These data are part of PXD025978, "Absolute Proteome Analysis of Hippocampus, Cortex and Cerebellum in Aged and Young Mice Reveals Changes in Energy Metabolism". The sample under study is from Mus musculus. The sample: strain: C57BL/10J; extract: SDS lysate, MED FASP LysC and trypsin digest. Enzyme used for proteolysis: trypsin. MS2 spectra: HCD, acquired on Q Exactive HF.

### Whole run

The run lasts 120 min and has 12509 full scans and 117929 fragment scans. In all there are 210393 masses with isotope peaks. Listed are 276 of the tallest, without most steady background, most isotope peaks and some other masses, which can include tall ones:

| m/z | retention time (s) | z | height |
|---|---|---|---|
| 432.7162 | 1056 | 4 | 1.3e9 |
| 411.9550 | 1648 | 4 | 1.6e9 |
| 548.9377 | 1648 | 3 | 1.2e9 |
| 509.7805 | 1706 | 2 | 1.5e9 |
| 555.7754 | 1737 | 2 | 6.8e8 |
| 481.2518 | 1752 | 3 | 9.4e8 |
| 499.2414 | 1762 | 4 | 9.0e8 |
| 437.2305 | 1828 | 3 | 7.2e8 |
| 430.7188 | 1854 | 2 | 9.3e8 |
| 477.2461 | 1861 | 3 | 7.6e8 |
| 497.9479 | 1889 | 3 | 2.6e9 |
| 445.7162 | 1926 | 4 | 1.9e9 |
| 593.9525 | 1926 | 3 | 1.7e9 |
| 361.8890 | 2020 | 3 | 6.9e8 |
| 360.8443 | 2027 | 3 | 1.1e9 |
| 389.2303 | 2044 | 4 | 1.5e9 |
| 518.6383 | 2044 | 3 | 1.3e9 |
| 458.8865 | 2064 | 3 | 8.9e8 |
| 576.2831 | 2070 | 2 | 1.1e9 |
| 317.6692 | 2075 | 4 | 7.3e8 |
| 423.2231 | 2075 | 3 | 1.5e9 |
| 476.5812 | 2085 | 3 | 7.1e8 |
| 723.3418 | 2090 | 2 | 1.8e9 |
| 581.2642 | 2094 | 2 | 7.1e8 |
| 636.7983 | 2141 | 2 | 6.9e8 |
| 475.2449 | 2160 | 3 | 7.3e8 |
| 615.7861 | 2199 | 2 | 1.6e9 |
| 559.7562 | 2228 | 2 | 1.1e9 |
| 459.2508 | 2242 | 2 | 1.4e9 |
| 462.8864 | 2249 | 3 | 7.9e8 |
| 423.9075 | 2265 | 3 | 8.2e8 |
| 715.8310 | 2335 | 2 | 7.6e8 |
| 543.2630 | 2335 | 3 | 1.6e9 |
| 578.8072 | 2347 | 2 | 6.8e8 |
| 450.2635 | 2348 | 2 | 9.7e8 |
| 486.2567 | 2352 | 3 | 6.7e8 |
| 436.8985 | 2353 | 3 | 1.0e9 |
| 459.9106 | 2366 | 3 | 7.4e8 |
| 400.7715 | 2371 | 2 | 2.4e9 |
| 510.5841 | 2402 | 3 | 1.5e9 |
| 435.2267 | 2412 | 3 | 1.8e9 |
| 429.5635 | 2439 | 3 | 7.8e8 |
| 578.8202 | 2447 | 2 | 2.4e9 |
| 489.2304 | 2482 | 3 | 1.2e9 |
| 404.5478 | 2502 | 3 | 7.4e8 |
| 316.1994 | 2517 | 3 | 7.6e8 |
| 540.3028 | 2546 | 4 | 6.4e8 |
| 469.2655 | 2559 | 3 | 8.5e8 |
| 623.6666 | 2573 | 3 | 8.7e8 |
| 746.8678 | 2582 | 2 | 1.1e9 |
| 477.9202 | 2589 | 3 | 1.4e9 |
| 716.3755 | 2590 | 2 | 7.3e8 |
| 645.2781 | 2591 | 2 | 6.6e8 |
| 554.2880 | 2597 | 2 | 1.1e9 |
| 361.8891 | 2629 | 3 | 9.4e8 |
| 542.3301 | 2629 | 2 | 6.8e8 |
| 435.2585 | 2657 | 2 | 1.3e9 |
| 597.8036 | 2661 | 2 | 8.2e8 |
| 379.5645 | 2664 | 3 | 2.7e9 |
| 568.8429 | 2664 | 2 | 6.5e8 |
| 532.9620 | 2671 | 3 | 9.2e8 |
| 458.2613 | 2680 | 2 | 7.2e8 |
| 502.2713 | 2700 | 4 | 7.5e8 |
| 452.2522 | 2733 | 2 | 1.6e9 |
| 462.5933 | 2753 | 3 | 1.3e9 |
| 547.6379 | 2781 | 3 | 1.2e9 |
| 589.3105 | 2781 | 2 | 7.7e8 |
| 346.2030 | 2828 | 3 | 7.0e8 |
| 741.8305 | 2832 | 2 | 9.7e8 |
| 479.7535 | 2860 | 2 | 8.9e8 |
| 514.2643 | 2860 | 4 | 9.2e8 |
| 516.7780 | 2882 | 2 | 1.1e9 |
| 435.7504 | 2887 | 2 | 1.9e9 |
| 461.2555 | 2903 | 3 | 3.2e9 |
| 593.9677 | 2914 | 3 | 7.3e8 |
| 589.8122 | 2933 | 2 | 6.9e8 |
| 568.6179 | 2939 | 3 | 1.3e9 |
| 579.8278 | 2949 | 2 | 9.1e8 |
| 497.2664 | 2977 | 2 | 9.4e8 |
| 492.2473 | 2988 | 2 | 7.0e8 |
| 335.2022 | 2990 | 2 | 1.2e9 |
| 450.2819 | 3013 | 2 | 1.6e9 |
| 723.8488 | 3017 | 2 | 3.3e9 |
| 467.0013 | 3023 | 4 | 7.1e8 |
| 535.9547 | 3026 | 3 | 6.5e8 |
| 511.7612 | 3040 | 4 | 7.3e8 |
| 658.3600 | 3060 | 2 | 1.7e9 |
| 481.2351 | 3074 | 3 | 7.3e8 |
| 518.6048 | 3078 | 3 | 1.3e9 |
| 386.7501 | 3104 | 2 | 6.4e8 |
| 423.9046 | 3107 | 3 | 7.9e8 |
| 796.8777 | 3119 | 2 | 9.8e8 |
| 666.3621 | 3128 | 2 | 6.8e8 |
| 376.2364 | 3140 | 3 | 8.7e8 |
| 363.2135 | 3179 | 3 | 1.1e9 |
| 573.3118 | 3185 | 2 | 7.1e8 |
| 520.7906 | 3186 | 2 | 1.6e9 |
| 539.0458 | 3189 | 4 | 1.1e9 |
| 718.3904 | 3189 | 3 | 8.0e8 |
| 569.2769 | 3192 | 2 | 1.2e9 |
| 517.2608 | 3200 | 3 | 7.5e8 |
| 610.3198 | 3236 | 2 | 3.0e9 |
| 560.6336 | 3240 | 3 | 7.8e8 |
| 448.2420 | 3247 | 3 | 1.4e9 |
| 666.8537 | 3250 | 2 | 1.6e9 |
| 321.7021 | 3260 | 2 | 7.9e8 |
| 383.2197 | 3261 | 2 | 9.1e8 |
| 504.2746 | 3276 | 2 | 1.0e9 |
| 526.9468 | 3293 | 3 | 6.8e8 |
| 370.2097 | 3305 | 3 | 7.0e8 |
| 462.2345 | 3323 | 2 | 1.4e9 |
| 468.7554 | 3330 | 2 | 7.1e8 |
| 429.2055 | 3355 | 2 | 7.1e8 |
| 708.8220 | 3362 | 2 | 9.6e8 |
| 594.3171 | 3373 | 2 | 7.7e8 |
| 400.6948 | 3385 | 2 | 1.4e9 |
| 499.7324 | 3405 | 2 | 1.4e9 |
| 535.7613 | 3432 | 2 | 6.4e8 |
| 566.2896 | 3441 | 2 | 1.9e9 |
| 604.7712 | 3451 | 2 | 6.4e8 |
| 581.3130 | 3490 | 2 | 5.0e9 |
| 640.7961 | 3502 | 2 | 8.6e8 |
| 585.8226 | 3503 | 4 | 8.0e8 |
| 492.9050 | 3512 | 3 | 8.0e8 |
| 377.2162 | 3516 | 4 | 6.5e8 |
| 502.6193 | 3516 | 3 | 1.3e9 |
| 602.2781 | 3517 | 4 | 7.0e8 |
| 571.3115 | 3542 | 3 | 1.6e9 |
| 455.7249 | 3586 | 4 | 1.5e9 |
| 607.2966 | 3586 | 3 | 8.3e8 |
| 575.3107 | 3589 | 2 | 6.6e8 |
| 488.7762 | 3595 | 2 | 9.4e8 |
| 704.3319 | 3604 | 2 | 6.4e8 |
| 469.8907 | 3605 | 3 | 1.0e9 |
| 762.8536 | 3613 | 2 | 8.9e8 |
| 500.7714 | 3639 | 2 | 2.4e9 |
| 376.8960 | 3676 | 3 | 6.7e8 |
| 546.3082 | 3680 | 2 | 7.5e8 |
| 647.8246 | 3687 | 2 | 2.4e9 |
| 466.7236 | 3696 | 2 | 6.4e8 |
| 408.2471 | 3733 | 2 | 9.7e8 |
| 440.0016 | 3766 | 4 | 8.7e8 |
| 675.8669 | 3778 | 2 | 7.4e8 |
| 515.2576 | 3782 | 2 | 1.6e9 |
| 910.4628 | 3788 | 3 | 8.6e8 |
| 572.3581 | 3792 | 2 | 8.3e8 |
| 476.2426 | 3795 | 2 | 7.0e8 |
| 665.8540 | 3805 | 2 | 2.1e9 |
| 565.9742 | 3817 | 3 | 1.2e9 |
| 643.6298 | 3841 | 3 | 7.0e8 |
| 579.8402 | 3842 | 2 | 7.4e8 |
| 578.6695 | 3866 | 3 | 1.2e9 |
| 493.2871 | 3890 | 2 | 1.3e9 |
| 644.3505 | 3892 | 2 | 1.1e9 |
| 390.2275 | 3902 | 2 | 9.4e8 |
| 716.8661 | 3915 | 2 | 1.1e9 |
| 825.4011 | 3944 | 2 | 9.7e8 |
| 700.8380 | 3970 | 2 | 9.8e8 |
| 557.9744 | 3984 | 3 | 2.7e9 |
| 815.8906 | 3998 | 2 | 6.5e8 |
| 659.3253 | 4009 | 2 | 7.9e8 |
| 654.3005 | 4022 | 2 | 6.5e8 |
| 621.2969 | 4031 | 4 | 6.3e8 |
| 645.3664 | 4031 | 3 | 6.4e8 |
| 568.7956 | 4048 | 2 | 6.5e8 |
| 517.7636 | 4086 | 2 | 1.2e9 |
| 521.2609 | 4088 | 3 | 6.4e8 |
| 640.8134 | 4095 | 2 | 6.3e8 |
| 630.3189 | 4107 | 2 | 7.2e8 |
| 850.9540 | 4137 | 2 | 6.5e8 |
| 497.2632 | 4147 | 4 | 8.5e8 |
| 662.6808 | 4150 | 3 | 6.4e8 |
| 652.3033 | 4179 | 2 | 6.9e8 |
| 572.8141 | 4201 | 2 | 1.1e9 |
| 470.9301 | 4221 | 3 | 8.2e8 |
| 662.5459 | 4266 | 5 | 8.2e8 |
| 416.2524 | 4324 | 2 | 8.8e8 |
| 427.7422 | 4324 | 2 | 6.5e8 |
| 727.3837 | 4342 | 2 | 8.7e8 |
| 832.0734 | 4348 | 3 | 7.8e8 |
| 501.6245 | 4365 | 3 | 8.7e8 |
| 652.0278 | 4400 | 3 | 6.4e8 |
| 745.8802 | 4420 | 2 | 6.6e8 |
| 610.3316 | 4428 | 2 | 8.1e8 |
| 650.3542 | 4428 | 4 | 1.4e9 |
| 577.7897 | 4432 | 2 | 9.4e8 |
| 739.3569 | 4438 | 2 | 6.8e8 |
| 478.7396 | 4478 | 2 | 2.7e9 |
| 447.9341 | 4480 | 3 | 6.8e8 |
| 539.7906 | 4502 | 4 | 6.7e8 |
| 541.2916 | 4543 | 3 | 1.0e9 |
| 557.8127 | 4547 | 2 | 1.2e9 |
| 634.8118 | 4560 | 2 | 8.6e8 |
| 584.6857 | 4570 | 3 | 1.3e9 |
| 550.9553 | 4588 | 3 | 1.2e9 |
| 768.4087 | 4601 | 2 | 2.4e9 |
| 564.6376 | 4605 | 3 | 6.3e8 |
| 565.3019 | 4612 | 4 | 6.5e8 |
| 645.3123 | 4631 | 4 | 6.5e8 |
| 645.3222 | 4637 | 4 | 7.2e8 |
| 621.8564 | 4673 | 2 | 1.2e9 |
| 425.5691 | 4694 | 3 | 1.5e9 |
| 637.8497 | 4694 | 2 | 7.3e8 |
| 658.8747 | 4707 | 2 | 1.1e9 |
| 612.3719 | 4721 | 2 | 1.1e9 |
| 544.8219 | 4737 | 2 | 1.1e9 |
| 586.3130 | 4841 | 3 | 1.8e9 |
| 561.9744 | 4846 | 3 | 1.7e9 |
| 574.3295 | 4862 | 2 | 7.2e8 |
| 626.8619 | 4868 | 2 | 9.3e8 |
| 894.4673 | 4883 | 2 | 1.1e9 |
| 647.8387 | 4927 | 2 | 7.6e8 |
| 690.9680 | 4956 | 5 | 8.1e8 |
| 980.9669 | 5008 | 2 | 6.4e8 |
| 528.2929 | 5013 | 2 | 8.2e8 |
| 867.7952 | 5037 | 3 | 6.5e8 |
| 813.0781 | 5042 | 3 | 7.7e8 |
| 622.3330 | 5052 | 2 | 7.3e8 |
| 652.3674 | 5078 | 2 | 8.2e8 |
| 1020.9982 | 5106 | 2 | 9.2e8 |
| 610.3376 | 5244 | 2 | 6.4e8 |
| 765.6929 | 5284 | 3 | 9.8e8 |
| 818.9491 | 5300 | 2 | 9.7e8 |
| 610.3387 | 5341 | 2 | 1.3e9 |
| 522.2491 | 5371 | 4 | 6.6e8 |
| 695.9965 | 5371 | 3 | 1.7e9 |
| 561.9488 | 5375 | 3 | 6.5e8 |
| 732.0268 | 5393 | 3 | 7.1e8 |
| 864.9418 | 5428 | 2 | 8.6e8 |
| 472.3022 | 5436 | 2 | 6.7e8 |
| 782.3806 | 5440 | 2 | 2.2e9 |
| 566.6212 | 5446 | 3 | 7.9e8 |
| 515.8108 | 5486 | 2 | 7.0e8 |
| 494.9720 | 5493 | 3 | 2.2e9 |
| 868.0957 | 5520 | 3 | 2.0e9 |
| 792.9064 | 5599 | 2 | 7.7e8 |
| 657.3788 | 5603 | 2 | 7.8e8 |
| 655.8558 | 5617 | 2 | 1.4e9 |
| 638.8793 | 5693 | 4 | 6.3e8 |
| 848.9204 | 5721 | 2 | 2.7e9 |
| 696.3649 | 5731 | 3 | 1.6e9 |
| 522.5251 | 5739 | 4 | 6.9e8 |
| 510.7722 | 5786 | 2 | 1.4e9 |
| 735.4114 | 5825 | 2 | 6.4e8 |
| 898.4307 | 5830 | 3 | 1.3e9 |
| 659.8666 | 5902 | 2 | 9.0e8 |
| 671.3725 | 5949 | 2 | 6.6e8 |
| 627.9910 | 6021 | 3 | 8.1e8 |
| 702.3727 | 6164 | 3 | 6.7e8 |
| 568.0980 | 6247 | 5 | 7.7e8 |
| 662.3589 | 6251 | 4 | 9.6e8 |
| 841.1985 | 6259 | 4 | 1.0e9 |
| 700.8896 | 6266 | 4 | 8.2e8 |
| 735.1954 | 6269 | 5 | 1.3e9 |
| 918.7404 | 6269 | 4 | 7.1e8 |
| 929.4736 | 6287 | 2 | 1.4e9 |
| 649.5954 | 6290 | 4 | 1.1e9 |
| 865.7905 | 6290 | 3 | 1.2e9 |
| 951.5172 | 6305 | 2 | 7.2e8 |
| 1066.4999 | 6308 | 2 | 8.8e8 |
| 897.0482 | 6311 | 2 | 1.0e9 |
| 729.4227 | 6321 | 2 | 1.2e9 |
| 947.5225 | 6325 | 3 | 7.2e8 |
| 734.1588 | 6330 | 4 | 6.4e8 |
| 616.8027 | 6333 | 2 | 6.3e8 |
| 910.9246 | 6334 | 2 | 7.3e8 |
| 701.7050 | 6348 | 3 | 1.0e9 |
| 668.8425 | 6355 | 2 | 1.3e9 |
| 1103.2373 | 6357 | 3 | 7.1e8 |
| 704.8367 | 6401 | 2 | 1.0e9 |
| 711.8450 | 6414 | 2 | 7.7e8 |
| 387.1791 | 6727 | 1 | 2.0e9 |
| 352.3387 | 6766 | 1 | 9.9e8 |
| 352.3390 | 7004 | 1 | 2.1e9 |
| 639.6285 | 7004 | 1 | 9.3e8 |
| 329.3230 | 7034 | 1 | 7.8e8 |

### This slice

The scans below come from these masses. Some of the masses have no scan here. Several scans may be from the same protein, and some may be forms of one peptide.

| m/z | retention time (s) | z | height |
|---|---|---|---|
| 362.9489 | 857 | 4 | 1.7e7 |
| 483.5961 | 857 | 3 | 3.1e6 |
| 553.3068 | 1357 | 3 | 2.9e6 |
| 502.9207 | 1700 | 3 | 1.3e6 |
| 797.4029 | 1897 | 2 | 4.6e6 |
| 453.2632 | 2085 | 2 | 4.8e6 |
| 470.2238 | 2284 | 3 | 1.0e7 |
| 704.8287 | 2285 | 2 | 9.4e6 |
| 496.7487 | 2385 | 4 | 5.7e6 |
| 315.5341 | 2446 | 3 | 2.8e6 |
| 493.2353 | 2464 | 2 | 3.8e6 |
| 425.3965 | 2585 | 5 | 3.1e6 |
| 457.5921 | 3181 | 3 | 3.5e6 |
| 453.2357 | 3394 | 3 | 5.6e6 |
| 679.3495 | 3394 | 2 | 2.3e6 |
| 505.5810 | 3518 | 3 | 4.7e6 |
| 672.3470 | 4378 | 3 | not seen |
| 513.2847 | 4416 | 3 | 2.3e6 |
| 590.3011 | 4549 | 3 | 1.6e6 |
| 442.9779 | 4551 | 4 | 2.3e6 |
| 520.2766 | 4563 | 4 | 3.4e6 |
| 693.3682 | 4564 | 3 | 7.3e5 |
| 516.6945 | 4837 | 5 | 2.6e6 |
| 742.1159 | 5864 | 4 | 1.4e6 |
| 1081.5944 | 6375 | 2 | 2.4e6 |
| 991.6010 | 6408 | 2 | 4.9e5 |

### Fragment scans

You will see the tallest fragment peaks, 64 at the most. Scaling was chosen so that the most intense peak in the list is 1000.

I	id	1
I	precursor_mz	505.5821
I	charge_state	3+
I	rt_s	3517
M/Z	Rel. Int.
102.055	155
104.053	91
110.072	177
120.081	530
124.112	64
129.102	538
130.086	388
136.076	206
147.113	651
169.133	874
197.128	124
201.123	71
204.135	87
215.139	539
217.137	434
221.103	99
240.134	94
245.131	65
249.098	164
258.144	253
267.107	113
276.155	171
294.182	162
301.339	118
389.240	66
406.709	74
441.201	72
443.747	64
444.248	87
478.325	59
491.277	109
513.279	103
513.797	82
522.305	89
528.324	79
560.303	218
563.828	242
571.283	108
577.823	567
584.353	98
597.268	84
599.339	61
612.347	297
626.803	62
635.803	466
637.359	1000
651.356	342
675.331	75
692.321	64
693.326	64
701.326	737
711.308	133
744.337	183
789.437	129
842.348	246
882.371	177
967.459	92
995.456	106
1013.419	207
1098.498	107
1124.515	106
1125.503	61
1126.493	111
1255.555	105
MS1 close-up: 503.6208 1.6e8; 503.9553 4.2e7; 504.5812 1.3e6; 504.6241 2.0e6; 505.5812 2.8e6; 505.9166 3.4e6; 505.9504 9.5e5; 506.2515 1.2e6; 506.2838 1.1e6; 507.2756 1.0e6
Leading candidate: LMERYFDGNLEK
Estimated probability: 0.99
Other candidates: none close
Fragment ions: 701.326 = y11 2+, 147.113 = y1, 129.102 = y1-H2O, 120.081 = imm. F, 635.803 = y10 2+, 217.137 = a2, 130.086 = y1-NH3, 258.144 = y2-H2O, 560.303 = y5, 136.076 = imm. Y, 276.155 = y2, 102.055 = imm. E, 1126.493 = b9, 571.283 = y9 2+, 1098.498 = a9, 967.459 = y8-H2O, 104.053 = imm. M, 675.331 = y6, 389.240 = y3, 245.131 = b2, 692.321 = y11-H2O 2+, 626.803 = y10-H2O 2+

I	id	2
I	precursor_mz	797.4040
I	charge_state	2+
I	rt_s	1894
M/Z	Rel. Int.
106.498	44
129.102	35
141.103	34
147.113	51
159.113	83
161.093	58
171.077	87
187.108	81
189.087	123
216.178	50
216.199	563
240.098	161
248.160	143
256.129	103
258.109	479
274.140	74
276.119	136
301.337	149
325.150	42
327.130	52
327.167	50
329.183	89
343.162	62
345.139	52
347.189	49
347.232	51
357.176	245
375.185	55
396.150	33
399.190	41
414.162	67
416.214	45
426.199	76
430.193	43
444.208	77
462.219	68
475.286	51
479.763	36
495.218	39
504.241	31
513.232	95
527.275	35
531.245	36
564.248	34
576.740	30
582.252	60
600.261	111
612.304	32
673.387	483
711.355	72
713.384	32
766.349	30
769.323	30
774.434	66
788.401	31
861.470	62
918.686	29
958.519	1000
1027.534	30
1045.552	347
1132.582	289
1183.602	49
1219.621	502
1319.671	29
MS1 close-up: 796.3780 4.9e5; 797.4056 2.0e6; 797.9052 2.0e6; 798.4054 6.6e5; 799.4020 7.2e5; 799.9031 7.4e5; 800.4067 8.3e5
Leading candidate: TSSVSSSPSTPTQVTK
Estimated probability: 0.99
Other candidates: none close
Fragment ions: 958.519 = y9, 1219.621 = y12, 673.387 = y6, 258.109 = b3-H2O, 1045.552 = y10, 1132.582 = y11, 357.176 = b4-H2O, 248.160 = y2, 276.119 = b3, 189.087 = b2, 256.129 = int(SSV-H2O), 329.183 = int(TQV), 171.077 = b2-H2O, 159.113 = int(SV-CO), 187.108 = int(SV), 444.208 = b5-H2O, 274.140 = int(SSV), 462.219 = b5, 774.434 = y7, 861.470 = y8, 161.093 = a2, 375.185 = b4, 347.232 = y3, 147.113 = y1, 475.286 = y4, 327.167 = int(PTQ), 347.189 = a4, 531.245 = b6-H2O, 479.763 = y9 2+, 129.102 = y1-H2O, 788.401 = precursor-H2O 2+, 1027.534 = y10-H2O

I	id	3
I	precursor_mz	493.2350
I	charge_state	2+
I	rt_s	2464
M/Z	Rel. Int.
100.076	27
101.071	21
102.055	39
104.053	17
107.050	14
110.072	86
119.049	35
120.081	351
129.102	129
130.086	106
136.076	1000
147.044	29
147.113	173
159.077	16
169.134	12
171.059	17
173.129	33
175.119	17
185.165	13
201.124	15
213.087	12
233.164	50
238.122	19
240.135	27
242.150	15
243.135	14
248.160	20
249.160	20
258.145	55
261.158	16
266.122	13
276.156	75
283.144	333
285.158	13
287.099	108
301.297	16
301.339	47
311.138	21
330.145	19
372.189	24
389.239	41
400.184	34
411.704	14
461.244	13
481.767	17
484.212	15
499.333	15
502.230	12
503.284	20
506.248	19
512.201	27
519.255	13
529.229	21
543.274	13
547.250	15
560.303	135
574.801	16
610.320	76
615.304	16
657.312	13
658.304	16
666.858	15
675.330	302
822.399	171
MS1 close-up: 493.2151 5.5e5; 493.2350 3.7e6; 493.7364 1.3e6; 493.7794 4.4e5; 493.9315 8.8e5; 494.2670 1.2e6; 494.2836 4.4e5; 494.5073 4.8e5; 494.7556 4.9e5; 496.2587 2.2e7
Relative to scan 1, this peptide measures about 529.27 Da lighter. The peaks in common include that scan's y1, y2, y3, y5 and y6.
Leading candidate: YFDGNLEK
Estimated probability: 0.99
Other candidates: none close
Fragment ions: 136.076 = imm. Y, 120.081 = imm. F, 283.144 = a2, 675.330 = y6, 147.113 = y1, 822.399 = y7, 560.303 = y5, 129.102 = y1-H2O, 287.099 = int(DGN), 130.086 = y1-NH3, 276.156 = y2, 258.145 = y2-H2O, 389.239 = y3, 102.055 = imm. E, 400.184 = int(DGNL), 311.138 = b2, 503.284 = y4, 658.304 = y6-NH3, 411.704 = y7 2+, 243.135 = int(LE), 285.158 = int(GNL), 543.274 = y5-NH3

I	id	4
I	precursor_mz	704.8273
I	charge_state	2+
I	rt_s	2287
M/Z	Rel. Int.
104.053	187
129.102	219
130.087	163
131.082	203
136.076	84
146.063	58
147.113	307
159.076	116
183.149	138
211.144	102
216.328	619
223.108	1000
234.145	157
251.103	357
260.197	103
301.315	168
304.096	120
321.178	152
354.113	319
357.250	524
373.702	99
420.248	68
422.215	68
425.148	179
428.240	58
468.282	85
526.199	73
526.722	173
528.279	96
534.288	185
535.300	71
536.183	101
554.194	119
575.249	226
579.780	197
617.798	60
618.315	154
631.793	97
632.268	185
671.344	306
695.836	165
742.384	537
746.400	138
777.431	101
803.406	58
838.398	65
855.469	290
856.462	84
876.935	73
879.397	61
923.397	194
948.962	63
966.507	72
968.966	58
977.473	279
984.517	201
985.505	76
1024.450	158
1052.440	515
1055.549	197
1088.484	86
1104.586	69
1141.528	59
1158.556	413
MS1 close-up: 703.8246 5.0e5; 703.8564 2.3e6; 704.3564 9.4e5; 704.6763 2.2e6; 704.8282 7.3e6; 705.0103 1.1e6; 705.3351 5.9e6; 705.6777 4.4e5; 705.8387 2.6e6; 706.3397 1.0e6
Leading candidate: SYCAEIAHNVSSK
Estimated probability: 0.99
Other candidates: none close
Fragment ions: 223.108 = a2, 742.384 = y7, 1158.556 = y11, 251.103 = b2, 354.113 = b3, 147.113 = y1, 671.344 = y6, 855.469 = y8, 129.102 = y1-H2O, 984.517 = y9, 1055.549 = y10, 579.780 = y11 2+, 534.288 = y5, 425.148 = b4, 695.836 = precursor-H2O 2+, 130.087 = y1-NH3, 234.145 = y2, 321.178 = y3, 304.096 = int(CAE), 554.194 = b5, 536.183 = b5-H2O, 528.279 = y10 2+, 1088.484 = b10, 136.076 = imm. Y, 526.199 = a5, 966.507 = y9-H2O, 422.215 = int(AHNV), 420.248 = y4, 1141.528 = y11-NH3, 428.240 = y8 2+

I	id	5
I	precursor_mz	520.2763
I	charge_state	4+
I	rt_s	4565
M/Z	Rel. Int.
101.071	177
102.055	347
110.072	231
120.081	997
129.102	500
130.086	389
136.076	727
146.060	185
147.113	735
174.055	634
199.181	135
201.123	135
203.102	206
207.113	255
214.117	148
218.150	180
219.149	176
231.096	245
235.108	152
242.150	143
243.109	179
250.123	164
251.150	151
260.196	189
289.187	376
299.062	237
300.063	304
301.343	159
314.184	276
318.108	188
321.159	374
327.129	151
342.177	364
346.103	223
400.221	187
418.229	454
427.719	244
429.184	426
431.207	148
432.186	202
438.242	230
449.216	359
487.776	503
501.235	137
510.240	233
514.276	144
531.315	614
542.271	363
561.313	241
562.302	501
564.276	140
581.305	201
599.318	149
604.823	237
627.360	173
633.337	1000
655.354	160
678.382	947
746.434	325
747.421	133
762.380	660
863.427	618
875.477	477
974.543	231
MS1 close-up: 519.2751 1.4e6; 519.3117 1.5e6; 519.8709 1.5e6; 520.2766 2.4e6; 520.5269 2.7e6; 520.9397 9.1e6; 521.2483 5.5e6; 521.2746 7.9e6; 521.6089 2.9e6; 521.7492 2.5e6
Leading candidate: YQHLITNSFVECNRLLK
Estimated probability: 0.99
Other candidates: none close
Fragment ions: 120.081 = imm. F, 147.113 = y1, 136.076 = imm. Y, 487.776 = y8 2+, 129.102 = y1-H2O, 875.477 = y7, 429.184 = b3, 130.086 = y1-NH3, 542.271 = b4, 102.055 = imm. E, 746.434 = y6, 561.313 = y9 2+, 604.823 = y10 2+, 110.072 = imm. H, 974.543 = y8, 438.242 = y7 2+, 260.196 = y2, 101.071 = imm. Q, 627.360 = a5, 655.354 = b5, 514.276 = a4
Looks chimeric with: VNQIGSVTEAIQACK, charge 3, m/z 520.94; its peaks: 214.117 = b2, 250.123 = y2, 321.159 = y3, 342.177 = b3, 449.216 = y4, 562.302 = y5, 599.318 = b6, 633.337 = y6, 762.380 = y7, 863.427 = y8

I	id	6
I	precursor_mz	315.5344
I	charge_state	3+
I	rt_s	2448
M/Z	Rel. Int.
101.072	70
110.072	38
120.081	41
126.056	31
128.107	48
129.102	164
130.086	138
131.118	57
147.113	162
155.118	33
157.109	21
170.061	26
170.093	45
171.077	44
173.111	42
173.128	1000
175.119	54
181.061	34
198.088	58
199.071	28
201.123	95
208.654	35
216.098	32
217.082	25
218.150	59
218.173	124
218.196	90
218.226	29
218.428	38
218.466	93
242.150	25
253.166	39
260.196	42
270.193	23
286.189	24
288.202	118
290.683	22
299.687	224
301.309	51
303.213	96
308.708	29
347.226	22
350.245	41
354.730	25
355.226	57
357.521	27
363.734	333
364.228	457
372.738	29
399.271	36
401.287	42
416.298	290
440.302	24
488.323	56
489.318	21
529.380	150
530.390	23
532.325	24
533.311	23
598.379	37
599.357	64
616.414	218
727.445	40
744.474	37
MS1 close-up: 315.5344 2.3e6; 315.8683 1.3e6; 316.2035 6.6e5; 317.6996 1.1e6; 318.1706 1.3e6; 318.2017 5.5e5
Leading candidate: SLQSILRK
Estimated probability: 0.99
Other candidates: none close
Fragment ions: 173.128 = a2, 364.228 = y6-NH3 2+, 363.734 = y6-H2O 2+, 416.298 = y3, 616.414 = y5, 129.102 = y1-H2O, 147.113 = y1, 529.380 = y4, 130.086 = y1-NH3, 303.213 = y2, 201.123 = b2, 101.072 = imm. Q, 198.088 = int(QS-H2O), 727.445 = y6-NH3, 744.474 = y6, 399.271 = y3-NH3, 208.654 = y3 2+, 216.098 = int(QS), 372.738 = y6 2+, 308.708 = y5 2+, 242.150 = int(LQ), 286.189 = y2-NH3, 270.193 = int(LR)

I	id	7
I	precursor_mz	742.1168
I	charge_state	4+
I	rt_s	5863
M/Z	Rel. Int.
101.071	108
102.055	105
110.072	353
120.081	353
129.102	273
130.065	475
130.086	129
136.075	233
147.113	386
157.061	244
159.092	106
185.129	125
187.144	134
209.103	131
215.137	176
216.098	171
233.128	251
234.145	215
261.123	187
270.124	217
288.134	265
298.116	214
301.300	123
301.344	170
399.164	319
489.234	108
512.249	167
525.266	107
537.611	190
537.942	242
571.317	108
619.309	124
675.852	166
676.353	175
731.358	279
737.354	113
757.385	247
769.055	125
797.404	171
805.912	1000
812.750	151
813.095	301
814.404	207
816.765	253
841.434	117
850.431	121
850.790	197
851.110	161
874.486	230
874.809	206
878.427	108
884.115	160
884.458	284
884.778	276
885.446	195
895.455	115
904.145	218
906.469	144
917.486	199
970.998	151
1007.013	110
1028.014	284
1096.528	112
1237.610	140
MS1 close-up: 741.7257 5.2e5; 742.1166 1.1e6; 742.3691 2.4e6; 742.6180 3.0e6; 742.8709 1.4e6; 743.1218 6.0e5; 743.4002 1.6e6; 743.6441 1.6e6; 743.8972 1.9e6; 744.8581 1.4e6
Leading candidate: EWTLMLHGTQSAPYIDQVVRDYQSK
Estimated probability: 0.99
Other candidates: none close
Fragment ions: 805.912 = y13 2+, 147.113 = y1, 110.072 = imm. H, 399.164 = b3-H2O, 1028.014 = y18 2+, 731.358 = y19 3+, 129.102 = y1-H2O, 288.134 = a2, 233.128 = int(PY-CO), 757.385 = y12 2+, 537.942 = y13 3+ isotope, 136.075 = imm. Y, 234.145 = y2, 298.116 = b2-H2O, 814.404 = b21 3+, 537.611 = y13 3+, 261.123 = int(PY), 215.137 = int(TL), 676.353 = y11 2+ isotope, 797.404 = y13-NH3 2+, 216.098 = int(QS), 512.249 = b4-H2O, 675.852 = y11 2+, 884.115 = y23 3+, 812.750 = y21 3+, 1237.610 = y10, 187.144 = int(TL-CO), 130.086 = y1-NH3, 769.055 = y20 3+, 619.309 = y10 2+, 850.431 = y22 3+, 841.434 = y14 2+, 895.455 = y7, 1096.528 = y19 2+, 489.234 = int(PYID), 101.071 = imm. Q, 878.427 = y7-NH3, 525.266 = y4, 159.092 = imm. W, 102.055 = a1

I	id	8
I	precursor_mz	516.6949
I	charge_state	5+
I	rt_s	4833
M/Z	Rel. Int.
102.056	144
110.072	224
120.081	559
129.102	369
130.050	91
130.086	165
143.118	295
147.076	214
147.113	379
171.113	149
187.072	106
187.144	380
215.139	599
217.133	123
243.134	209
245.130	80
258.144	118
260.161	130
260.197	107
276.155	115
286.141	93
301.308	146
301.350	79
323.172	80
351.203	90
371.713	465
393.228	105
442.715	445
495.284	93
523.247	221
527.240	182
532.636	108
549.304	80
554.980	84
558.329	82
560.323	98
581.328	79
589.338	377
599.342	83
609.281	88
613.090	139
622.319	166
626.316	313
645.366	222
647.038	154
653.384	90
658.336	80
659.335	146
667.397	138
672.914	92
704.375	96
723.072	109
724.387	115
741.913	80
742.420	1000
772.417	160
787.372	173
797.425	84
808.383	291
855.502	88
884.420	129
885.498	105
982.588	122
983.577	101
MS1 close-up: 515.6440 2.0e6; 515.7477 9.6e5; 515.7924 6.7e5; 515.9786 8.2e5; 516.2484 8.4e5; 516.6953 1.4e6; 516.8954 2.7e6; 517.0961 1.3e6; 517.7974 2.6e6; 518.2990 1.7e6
Leading candidate: IEGLDIHFIHVKPPQLPSGRTPK
Estimated probability: 0.99
Other candidates: none close
Fragment ions: 742.420 = y7, 215.139 = a2, 120.081 = imm. F, 371.713 = y7 2+, 147.113 = y1, 589.338 = y11 2+, 129.102 = y1-H2O, 143.118 = int(GL-CO), 110.072 = imm. H, 645.366 = y6, 243.134 = b2, 130.086 = y1-NH3, 647.038 = y17 3+, 171.113 = int(GL), 102.056 = imm. E, 723.072 = y19 3+, 187.072 = int(EG), 393.228 = y11 3+, 286.141 = int(GLD), 653.384 = y12 2+, 855.502 = y8, 558.329 = y5, 741.913 = b13-NH3 2+, 323.172 = int(PPQ)

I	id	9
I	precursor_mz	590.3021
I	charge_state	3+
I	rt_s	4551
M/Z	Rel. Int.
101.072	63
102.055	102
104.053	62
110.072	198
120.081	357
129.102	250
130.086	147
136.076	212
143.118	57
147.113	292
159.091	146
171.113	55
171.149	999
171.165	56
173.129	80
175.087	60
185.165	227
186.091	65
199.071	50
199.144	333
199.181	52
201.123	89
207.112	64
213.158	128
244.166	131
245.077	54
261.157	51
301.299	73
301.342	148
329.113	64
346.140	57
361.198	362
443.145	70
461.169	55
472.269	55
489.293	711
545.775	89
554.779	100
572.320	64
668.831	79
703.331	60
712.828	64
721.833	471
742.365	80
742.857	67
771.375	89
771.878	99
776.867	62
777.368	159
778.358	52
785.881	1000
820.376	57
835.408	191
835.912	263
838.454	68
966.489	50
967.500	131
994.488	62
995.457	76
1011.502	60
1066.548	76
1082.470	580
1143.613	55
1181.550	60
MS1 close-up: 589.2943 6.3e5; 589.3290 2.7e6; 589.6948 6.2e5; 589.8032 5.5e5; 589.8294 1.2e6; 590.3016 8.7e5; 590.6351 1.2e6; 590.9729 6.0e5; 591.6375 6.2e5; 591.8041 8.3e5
Leading candidate: VVSFWRNEFDWRK
Estimated probability: 0.99
Other candidates: none close
Fragment ions: 785.881 = y11 2+, 171.149 = a2, 489.293 = y3, 120.081 = imm. F, 199.144 = b2, 147.113 = y1, 835.912 = y12 2+ isotope, 129.102 = y1-H2O, 835.408 = y12 2+, 777.368 = y11-NH3 2+, 130.086 = y1-NH3, 159.091 = imm. W, 102.055 = imm. E, 742.365 = y10 2+, 668.831 = y9 2+, 472.269 = y3-NH3

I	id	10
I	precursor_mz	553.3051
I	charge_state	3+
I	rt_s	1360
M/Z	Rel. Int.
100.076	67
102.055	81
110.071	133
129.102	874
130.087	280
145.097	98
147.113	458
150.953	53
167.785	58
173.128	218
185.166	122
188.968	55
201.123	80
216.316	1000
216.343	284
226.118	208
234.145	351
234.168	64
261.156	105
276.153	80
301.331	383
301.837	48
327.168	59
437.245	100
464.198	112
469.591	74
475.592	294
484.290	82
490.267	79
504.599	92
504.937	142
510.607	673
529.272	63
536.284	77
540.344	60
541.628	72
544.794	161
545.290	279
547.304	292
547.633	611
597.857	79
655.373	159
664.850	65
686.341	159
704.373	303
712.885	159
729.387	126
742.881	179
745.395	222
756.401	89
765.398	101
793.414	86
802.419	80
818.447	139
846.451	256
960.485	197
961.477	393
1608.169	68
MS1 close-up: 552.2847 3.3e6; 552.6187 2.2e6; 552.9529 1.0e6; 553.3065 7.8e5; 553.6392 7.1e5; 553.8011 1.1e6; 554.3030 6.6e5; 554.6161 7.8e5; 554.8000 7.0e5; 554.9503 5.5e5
Leading candidate: SILLSRRPRDDDSK
Estimated probability: 0.90
Other candidates: none close
Fragment ions: 129.102 = y1-H2O, 547.633 = precursor-NH3 3+, 147.113 = y1, 234.145 = y2, 704.373 = b12-NH3 2+, 547.304 = precursor-H2O 3+, 130.087 = y1-NH3, 173.128 = a2, 712.885 = b12 2+, 655.373 = b11 2+, 464.198 = y4, 756.401 = b13 2+, 201.123 = b2, 597.857 = b10 2+, 540.344 = b9 2+
Looks chimeric with: VIRDFNTNK, charge 2, m/z 553.80; its peaks: 261.156 = y2, 484.290 = b4, 745.395 = b6, 846.451 = b7, 960.485 = b8

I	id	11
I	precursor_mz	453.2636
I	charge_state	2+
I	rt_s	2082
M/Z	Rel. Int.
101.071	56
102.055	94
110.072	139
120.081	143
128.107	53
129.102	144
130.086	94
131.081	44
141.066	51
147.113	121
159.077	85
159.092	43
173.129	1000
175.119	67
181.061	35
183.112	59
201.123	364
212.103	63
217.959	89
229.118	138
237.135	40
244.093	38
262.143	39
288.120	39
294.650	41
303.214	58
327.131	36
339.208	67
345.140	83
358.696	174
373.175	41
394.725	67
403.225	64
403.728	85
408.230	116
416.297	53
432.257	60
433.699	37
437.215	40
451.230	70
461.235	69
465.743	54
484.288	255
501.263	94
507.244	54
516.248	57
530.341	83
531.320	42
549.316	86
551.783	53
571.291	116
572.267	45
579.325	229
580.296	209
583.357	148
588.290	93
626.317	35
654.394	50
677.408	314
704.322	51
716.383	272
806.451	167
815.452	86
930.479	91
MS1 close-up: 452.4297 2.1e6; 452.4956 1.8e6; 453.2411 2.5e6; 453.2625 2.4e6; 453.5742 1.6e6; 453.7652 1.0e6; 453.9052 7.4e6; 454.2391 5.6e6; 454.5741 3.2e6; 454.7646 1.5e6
Leading candidate: no confident match

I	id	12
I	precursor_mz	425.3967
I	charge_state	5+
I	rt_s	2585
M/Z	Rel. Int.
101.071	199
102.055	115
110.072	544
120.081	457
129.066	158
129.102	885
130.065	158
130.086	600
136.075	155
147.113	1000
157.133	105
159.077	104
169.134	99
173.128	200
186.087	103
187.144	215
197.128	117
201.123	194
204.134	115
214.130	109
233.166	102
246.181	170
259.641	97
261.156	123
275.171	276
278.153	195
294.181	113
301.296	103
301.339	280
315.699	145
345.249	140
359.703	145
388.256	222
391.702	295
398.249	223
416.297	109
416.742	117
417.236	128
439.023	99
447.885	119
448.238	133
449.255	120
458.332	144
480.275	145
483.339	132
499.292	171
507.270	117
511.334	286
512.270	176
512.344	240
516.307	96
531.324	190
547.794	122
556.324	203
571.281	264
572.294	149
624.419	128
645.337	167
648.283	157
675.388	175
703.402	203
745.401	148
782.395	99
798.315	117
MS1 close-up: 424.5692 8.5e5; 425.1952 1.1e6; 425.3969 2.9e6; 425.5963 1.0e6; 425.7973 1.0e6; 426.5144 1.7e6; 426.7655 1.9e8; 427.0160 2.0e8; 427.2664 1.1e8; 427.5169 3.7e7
Leading candidate: unassigned

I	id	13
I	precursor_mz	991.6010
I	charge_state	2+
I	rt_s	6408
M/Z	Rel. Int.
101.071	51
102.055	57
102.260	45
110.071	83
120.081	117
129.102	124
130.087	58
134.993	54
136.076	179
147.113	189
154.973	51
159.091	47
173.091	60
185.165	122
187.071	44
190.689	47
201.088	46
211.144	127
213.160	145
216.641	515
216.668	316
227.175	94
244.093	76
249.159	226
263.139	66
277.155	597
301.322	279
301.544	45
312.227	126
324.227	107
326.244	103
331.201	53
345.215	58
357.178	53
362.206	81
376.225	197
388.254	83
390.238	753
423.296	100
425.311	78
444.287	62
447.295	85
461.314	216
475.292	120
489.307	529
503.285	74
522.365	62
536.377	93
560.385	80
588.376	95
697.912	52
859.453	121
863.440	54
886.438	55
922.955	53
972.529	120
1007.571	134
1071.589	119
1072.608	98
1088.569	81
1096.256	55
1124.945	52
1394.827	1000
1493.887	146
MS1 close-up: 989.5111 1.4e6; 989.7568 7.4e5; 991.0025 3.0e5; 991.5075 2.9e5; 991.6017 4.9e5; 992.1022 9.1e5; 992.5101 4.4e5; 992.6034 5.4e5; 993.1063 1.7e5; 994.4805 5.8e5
Leading candidate: YILVVPLIVINELDGLAK
Estimated probability: 0.99
Other candidates: none close
Fragment ions: 1394.827 = y13, 390.238 = b3, 277.155 = b2, 489.307 = b4, 249.159 = a2, 461.314 = a4, 147.113 = y1, 136.076 = imm. Y, 1493.887 = y14, 213.160 = int(LV), 211.144 = int(PL), 312.227 = int(LVV), 129.102 = y1-H2O, 185.165 = int(LV-CO), 859.453 = y8, 972.529 = y9, 324.227 = int(PLI), 326.244 = int(ILV), 423.296 = int(VPLI), 588.376 = b5, 227.175 = int(IL), 536.377 = int(PLIVI), 388.254 = y4, 560.385 = a5, 425.311 = int(ILVV), 244.093 = int(NE), 503.285 = y5, 130.087 = y1-NH3, 102.055 = imm. E, 357.178 = int(INE), 697.912 = y13 2+

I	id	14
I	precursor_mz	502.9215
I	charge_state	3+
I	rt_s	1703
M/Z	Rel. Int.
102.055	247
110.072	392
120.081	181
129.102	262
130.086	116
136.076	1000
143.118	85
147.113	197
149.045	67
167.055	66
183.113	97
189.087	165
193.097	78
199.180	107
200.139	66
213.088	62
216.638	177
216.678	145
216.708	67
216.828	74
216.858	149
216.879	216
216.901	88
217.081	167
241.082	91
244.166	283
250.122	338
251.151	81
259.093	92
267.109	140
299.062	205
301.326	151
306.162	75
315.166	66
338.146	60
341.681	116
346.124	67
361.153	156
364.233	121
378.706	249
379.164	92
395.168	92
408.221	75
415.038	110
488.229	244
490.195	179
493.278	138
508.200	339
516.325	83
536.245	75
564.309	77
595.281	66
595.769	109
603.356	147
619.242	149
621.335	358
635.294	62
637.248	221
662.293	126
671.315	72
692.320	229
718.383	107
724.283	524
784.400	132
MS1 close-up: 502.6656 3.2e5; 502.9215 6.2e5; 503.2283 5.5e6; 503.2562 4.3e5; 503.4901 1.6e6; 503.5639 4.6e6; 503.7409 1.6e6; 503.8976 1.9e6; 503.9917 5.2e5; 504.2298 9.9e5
Leading candidate: RMAEFGPDSGGRVK
Estimated probability: 0.90
Other candidates: none close
Fragment ions: 129.102 = y1-H2O, 102.055 = imm. E, 488.229 = b4, 692.320 = b6, 147.113 = y1, 120.081 = imm. F, 603.356 = y6, 130.086 = y1-NH3, 718.383 = y7, 516.325 = y5, 408.221 = y8 2+, 635.294 = b5, 338.146 = b6-NH3 2+
Looks chimeric with: IIHEAGYSEEECK, charge 3, m/z 503.23; its peaks: 250.122 = y2, 364.233 = b3, 379.164 = y3, 493.278 = b4, 564.309 = b5, 621.335 = b6, 637.248 = y5, 724.283 = y6, 784.400 = b7

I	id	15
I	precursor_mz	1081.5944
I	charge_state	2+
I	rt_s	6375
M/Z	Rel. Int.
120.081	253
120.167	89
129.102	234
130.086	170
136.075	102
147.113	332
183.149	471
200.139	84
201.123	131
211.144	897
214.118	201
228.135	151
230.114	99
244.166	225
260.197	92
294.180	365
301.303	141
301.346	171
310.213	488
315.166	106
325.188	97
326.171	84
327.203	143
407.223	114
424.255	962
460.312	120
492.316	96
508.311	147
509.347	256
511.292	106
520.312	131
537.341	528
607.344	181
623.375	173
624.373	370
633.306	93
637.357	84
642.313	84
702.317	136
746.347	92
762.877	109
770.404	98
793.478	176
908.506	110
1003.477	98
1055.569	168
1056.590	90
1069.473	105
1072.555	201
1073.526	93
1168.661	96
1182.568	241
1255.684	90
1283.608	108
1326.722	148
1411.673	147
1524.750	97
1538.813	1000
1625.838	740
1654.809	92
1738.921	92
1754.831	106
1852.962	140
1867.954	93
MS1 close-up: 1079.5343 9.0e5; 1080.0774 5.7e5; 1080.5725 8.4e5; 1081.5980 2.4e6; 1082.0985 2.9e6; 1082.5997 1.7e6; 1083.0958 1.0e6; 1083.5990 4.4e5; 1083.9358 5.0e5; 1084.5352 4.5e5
Leading candidate: PLVNISPDASLFDAVYSLIK
Estimated probability: 0.99
Other candidates: none close
Fragment ions: 1538.813 = y14, 424.255 = b4, 211.144 = b2, 1625.838 = y15, 537.341 = b5, 310.213 = b3, 183.149 = a2, 624.373 = b6, 147.113 = y1, 509.347 = a5, 120.081 = imm. F, 129.102 = y1-H2O, 214.118 = int(VN), 607.344 = b6-NH3, 793.478 = y7, 623.375 = y5, 130.086 = y1-NH3, 1055.569 = y9, 228.135 = int(NI), 1326.722 = y12, 327.203 = int(LVN), 1852.962 = y17, 520.312 = b5-NH3, 201.123 = int(IS), 460.312 = y4, 407.223 = b4-NH3, 908.506 = y8, 315.166 = int(NIS), 136.075 = imm. Y, 1168.661 = y10, 1738.921 = y16, 260.197 = y2, 1255.684 = y11, 200.139 = int(NI-CO)

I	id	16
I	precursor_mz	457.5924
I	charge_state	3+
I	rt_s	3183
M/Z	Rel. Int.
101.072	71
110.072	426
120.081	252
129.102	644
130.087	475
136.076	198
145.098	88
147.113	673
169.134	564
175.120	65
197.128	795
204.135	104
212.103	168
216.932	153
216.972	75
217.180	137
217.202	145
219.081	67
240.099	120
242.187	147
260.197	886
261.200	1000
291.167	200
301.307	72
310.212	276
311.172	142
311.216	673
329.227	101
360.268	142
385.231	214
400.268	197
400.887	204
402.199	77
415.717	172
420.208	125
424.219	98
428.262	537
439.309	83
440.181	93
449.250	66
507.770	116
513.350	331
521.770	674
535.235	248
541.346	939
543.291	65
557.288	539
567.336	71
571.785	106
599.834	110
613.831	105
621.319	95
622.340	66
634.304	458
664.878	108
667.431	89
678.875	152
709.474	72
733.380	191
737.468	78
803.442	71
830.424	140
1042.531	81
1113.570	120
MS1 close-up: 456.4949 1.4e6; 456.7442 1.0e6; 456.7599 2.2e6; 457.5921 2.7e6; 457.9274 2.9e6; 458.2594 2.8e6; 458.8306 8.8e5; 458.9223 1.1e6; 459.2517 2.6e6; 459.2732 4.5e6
Leading candidate: RISALPVVDESGK
Estimated probability: 0.99
Other candidates: none close
Fragment ions: 541.346 = b5, 147.113 = y1, 129.102 = y1-H2O, 428.262 = b4, 130.087 = y1-NH3, 634.304 = y6, 513.350 = a5, 310.212 = int(LPV), 535.235 = y5, 291.167 = y3, 400.268 = a4, 733.380 = y7, 415.717 = y8 2+, 830.424 = y8, 420.208 = y4, 204.135 = y2, 329.227 = a3, 737.468 = b7, 402.199 = y4-H2O, 709.474 = a7

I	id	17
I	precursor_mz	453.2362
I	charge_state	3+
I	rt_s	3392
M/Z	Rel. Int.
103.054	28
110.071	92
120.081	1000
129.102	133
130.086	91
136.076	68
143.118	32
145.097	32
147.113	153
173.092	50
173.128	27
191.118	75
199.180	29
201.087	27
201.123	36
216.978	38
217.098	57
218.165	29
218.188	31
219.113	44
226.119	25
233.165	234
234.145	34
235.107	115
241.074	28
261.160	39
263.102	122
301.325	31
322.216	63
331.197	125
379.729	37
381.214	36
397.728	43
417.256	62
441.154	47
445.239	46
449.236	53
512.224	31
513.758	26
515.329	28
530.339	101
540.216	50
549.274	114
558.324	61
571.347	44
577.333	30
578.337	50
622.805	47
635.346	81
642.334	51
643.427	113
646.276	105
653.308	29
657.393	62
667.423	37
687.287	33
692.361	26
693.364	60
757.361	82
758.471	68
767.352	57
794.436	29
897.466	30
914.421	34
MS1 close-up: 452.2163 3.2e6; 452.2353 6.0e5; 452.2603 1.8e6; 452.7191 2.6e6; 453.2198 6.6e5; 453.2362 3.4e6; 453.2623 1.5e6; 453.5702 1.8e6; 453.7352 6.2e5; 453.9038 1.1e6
Leading candidate: LFAECHVINPSK
Estimated probability: 0.99
Other candidates: none close
Fragment ions: 120.081 = imm. F, 233.165 = a2, 147.113 = y1, 129.102 = y1-H2O, 331.197 = y3, 549.274 = y10 2+, 110.071 = imm. H, 130.086 = y1-NH3, 191.118 = int(FA-CO), 657.393 = y6, 558.324 = y5, 449.236 = y8 2+, 173.092 = int(AE-CO), 441.154 = int(AECH), 622.805 = y11 2+, 445.239 = y4, 219.113 = int(FA), 397.728 = y7 2+, 261.160 = b2, 234.145 = y2, 897.466 = y8, 241.074 = int(CH), 201.087 = int(AE), 513.758 = y9 2+

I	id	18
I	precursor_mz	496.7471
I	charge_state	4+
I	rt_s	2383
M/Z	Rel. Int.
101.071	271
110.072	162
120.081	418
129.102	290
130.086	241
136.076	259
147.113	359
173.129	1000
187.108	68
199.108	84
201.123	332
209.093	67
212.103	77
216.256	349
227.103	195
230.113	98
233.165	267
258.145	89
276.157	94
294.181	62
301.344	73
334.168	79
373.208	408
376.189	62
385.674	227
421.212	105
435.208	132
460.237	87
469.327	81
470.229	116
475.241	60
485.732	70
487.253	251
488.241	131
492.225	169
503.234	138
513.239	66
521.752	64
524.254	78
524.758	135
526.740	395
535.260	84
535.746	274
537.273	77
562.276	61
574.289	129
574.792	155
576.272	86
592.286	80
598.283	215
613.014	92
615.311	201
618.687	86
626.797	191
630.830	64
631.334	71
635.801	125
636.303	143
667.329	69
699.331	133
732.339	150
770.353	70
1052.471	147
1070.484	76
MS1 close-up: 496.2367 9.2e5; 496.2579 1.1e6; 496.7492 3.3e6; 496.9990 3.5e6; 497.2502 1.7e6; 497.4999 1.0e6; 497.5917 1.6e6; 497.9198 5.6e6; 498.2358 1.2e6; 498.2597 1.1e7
Leading candidate: TVPERFHCVGGSVQNPEK
Estimated probability: 0.99
Other candidates: none close
Fragment ions: 173.129 = a2, 120.081 = imm. F, 373.208 = y3, 147.113 = y1, 201.123 = b2, 129.102 = y1-H2O, 101.071 = imm. Q, 487.253 = y4, 130.086 = y1-NH3, 598.283 = y5-NH3, 615.311 = y5, 227.103 = int(PE), 626.797 = b12-H2O 2+, 110.072 = imm. H, 636.303 = b12 2+ isotope, 635.801 = b12 2+, 470.229 = y4-NH3, 421.212 = y8-NH3 2+, 276.157 = y2, 258.145 = y2-H2O, 535.260 = b9 2+, 199.108 = int(PE-CO), 592.286 = b11 2+, 212.103 = int(NP), 485.732 = b8 2+, 667.329 = int(PERFH), 187.108 = y3 2+, 209.093 = int(PE-H2O), 376.189 = b10 3+

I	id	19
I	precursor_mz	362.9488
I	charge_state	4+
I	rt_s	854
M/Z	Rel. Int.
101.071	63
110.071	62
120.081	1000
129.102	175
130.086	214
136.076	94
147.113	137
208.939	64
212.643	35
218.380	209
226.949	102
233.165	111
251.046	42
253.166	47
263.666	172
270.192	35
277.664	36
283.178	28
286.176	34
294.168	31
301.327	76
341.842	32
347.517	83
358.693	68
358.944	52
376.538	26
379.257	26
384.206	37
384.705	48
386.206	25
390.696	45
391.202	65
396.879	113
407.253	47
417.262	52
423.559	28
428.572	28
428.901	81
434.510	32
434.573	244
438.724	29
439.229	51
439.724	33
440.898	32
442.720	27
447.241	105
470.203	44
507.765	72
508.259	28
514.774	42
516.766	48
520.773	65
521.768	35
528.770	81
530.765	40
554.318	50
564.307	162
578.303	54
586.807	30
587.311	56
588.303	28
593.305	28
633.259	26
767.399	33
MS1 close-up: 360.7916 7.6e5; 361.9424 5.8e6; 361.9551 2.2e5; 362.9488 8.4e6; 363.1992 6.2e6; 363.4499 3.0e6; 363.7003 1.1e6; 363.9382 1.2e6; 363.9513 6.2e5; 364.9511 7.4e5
Leading candidate: FIRHQSDRYVK
Estimated probability: 0.99
Other candidates: none close
Fragment ions: 120.081 = imm. F, 434.573 = y10 3+, 130.086 = y1-NH3, 129.102 = y1-H2O, 147.113 = y1, 396.879 = y9 3+, 233.165 = a2, 136.076 = imm. Y, 347.517 = b8 3+, 507.765 = y8-H2O 2+, 358.693 = precursor-NH3 4+, 520.773 = b8 2+, 101.071 = imm. Q, 110.071 = imm. H, 417.262 = b3, 358.944 = precursor-NH3 4+ isotope, 439.229 = y7-H2O 2+, 554.318 = b4, 516.766 = y8 2+, 407.253 = int(IRH), 384.206 = y6 2+, 277.664 = b4 2+, 270.192 = int(IR), 767.399 = y6, 439.724 = y7-NH3 2+, 294.168 = int(RH), 508.259 = y8-NH3 2+, 593.305 = b9-H2O 2+, 283.178 = y4 2+, 442.720 = b7 2+

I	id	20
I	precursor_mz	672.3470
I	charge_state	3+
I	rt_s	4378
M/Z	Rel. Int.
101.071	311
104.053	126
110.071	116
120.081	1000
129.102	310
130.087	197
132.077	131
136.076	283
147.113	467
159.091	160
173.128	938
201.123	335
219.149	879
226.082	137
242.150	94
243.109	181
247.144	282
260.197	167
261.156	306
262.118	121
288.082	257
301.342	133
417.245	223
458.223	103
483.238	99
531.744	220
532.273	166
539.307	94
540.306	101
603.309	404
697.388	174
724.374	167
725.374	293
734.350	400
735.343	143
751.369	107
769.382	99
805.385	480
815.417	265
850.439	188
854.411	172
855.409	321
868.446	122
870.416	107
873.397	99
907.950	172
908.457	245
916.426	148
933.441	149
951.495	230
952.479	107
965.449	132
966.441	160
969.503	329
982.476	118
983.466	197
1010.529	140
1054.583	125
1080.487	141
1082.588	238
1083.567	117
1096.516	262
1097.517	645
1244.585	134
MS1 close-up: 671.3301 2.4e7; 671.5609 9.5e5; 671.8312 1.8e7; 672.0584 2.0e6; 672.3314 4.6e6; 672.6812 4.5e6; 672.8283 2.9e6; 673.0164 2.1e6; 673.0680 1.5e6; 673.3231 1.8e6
Leading candidate: TVDGPRELTLQAMADGVNK
Estimated probability: 0.99
Other candidates: none close
Fragment ions: 173.128 = a2, 805.385 = y8, 147.113 = y1, 603.309 = y6, 734.350 = y7, 201.123 = b2, 969.503 = b9, 101.071 = imm. Q, 129.102 = y1-H2O, 261.156 = y2, 908.457 = y17 2+ isotope, 1082.588 = b10, 951.495 = b9-H2O, 417.245 = y4, 130.087 = y1-NH3, 850.439 = y16 2+, 907.950 = y17 2+, 532.273 = y5, 933.441 = y9, 916.426 = y9-NH3, 104.053 = imm. M, 1054.583 = a10, 868.446 = b8, 952.479 = b9-NH3, 458.223 = y9-H2O 2+

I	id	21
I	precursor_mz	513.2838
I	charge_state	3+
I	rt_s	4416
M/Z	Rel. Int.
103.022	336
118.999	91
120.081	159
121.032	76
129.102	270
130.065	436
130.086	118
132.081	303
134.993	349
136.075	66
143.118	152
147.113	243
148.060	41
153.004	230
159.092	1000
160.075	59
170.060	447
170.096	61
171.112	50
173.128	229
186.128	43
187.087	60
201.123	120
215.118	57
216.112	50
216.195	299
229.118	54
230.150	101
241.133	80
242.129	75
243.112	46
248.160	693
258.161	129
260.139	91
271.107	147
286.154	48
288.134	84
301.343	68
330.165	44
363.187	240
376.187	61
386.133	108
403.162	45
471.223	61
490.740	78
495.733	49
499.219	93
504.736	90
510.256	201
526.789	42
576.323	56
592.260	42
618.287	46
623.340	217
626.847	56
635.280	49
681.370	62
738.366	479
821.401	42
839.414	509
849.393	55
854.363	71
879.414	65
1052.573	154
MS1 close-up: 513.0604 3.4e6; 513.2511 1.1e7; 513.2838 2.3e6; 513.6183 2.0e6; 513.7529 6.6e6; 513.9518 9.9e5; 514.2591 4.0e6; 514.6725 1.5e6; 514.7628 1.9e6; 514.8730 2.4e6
Leading candidate: WVTVGDTSLRIYK
Estimated probability: 0.90
Other candidates: none close
Fragment ions: 159.092 = imm. W, 129.102 = y1-H2O, 147.113 = y1, 1052.573 = y9, 258.161 = a2, 130.086 = y1-NH3, 136.075 = imm. Y, 626.847 = y11 2+, 576.323 = y10 2+, 286.154 = b2, 526.789 = y9 2+
Looks chimeric with: WTDLFDTK, charge 2, m/z 513.25; its peaks: 248.160 = y2, 288.134 = b2, 363.187 = y3, 403.162 = b3, 510.256 = y4, 623.340 = y5, 738.366 = y6, 839.414 = y7

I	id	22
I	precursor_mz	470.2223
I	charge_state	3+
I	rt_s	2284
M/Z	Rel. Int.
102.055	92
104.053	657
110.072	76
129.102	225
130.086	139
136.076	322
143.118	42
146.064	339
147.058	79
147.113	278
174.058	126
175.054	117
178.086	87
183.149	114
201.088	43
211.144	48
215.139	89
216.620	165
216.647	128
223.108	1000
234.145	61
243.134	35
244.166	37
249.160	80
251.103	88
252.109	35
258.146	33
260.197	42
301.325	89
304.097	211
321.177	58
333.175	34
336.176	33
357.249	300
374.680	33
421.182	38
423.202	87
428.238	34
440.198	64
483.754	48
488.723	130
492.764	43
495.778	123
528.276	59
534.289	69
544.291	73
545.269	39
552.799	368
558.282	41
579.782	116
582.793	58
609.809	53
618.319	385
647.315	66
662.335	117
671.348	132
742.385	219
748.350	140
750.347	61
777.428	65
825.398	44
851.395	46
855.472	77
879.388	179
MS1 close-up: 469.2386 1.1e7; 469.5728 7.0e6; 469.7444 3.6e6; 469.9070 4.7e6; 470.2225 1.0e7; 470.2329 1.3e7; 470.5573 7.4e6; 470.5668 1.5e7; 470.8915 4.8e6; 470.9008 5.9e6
The same neutral mass as scan 4, in a different charge state and at about the same time. Recurring here: that scan's y3, y5, y6, y7, y8, y8 2+, y10 2+ and y11 2+.
Leading candidate: SYCAEIAHNVSSK
Estimated probability: 0.99
Other candidates: none close
Fragment ions: 223.108 = a2, 136.076 = imm. Y, 147.113 = y1, 129.102 = y1-H2O, 742.385 = y7, 304.097 = int(CAE), 130.086 = y1-NH3, 671.348 = y6, 579.782 = y11 2+, 102.055 = imm. E, 251.103 = b2, 855.472 = y8, 110.072 = imm. H, 534.289 = y5, 234.145 = y2, 528.276 = y10 2+, 321.177 = y3, 483.754 = y9-H2O 2+, 492.764 = y9 2+, 428.238 = y8 2+, 336.176 = y6 2+

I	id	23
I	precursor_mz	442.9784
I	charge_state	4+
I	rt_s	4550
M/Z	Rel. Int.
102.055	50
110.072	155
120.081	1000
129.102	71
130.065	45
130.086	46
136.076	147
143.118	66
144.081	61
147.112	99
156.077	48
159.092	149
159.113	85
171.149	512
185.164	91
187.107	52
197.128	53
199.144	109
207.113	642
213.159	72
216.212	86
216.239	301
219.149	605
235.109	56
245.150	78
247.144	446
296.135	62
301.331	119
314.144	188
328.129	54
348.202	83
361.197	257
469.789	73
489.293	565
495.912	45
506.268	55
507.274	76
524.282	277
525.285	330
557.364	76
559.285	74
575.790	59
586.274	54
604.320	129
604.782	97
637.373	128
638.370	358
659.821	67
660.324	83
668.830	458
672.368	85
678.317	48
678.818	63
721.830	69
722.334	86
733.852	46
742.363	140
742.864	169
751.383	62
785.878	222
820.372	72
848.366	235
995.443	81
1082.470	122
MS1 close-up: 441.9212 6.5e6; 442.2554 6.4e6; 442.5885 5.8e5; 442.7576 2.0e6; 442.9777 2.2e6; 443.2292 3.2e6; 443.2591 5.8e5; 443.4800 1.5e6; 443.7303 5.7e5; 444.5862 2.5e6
Same neutral mass as scan 9, in a different charge state and at about the same time. Shared peaks include that scan's b2, y1, y3, y9 2+, y10 2+ and y11 2+.
Leading candidate: VVSFWRNEFDWRK
Estimated probability: 0.99
Other candidates: none close
Fragment ions: 120.081 = imm. F, 489.293 = y3, 171.149 = a2, 668.830 = y9 2+, 785.878 = y11 2+, 742.864 = y10 2+ isotope, 159.092 = imm. W, 742.363 = y10 2+, 604.320 = y4, 199.144 = b2, 147.112 = y1, 660.324 = y9-H2O 2+ isotope, 245.150 = y3 2+, 129.102 = y1-H2O, 659.821 = y9-H2O 2+, 751.383 = y5, 575.790 = y8 2+, 586.274 = int(WRNE), 102.055 = imm. E, 130.086 = y1-NH3, 733.852 = b11 2+

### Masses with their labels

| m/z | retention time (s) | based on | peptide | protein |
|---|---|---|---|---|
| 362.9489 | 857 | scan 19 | FIRHQSDRYVK | Rpl32 (or a close relative) |
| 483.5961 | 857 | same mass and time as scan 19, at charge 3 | FIRHQSDRYVK | Rpl32 (or a close relative) |
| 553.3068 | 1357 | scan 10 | SILLSRRPRDDDSK | Pcsk2 |
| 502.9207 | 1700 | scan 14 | RMAEFGPDSGGRVK | Yeats4 |
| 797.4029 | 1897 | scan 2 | TSSVSSSPSTPTQVTK | Prkag2 |
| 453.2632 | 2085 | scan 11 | unknown | - |
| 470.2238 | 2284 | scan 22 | SYCAEIAHNVSSK | Rpl32 |
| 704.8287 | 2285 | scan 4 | SYCAEIAHNVSSK | Rpl32 |
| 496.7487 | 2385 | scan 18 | TVPERFHCVGGSVQNPEK | Pcsk2 |
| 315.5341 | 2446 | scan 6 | SLQSILRK | Pcsk2 |
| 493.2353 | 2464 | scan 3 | YFDGNLEK | Arih1 |
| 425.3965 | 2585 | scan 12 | unknown | - |
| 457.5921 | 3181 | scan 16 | RISALPVVDESGK | Prkag2 |
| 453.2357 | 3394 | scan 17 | LFAECHVINPSK | Arih1 |
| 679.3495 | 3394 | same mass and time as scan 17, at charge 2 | LFAECHVINPSK | Arih1 |
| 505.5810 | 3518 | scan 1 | LMERYFDGNLEK | Arih1 |
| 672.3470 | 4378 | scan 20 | TVDGPRELTLQAMADGVNK | Pcsk2 |
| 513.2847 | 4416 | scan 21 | WVTVGDTSLRIYK | Bcl7a |
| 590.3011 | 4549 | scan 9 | VVSFWRNEFDWRK | Ephx1 |
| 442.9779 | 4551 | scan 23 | VVSFWRNEFDWRK | Ephx1 |
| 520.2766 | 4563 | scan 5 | YQHLITNSFVECNRLLK | Arih1 |
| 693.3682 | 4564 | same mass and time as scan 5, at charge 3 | YQHLITNSFVECNRLLK | Arih1 |
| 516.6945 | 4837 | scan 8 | IEGLDIHFIHVKPPQLPSGRTPK | Ephx1 |
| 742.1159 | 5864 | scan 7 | EWTLMLHGTQSAPYIDQVVRDYQSK | Pcsk2 |
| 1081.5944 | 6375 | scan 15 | PLVNISPDASLFDAVYSLIK | Prkag2 |
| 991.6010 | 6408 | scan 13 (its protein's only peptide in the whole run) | YILVVPLIVINELDGLAK | Smg6 (rests on one peptide) |

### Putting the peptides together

- Scans 1, 3, 5 and 17: 4 peptides of E3 ubiquitin-protein ligase ARIH1 (Arih1, Q9Z1K5). These scans cover residues 143-166 and 256-272 of its 555 residues.
- Scans 2, 15 and 16: 3 peptides of 5'-AMP-activated protein kinase subunit gamma-2 (Prkag2, Q91WG5). These scans cover residues 156-171, 357-376 and 453-465 of its 566 residues.
- Scans 4, 19 and 22: 2 peptides of Large ribosomal subunit protein eL32 (Rpl32, P62911). These scans cover residues 20-30 and 94-106 of its 135 residues. 1 of the peptides could also come from a close relative.
- Scans 6, 7, 10, 18 and 20: 5 peptides of Neuroendocrine convertase 2 (Pcsk2, P21661). These scans cover residues 276-294, 460-477, 532-545, 585-609 and 629-636 of its 637 residues.
- Scans 8, 9 and 23: 2 peptides of Epoxide hydrolase 1 (Ephx1, Q9D379). These scans cover residues 93-105 and 120-142 of its 455 residues.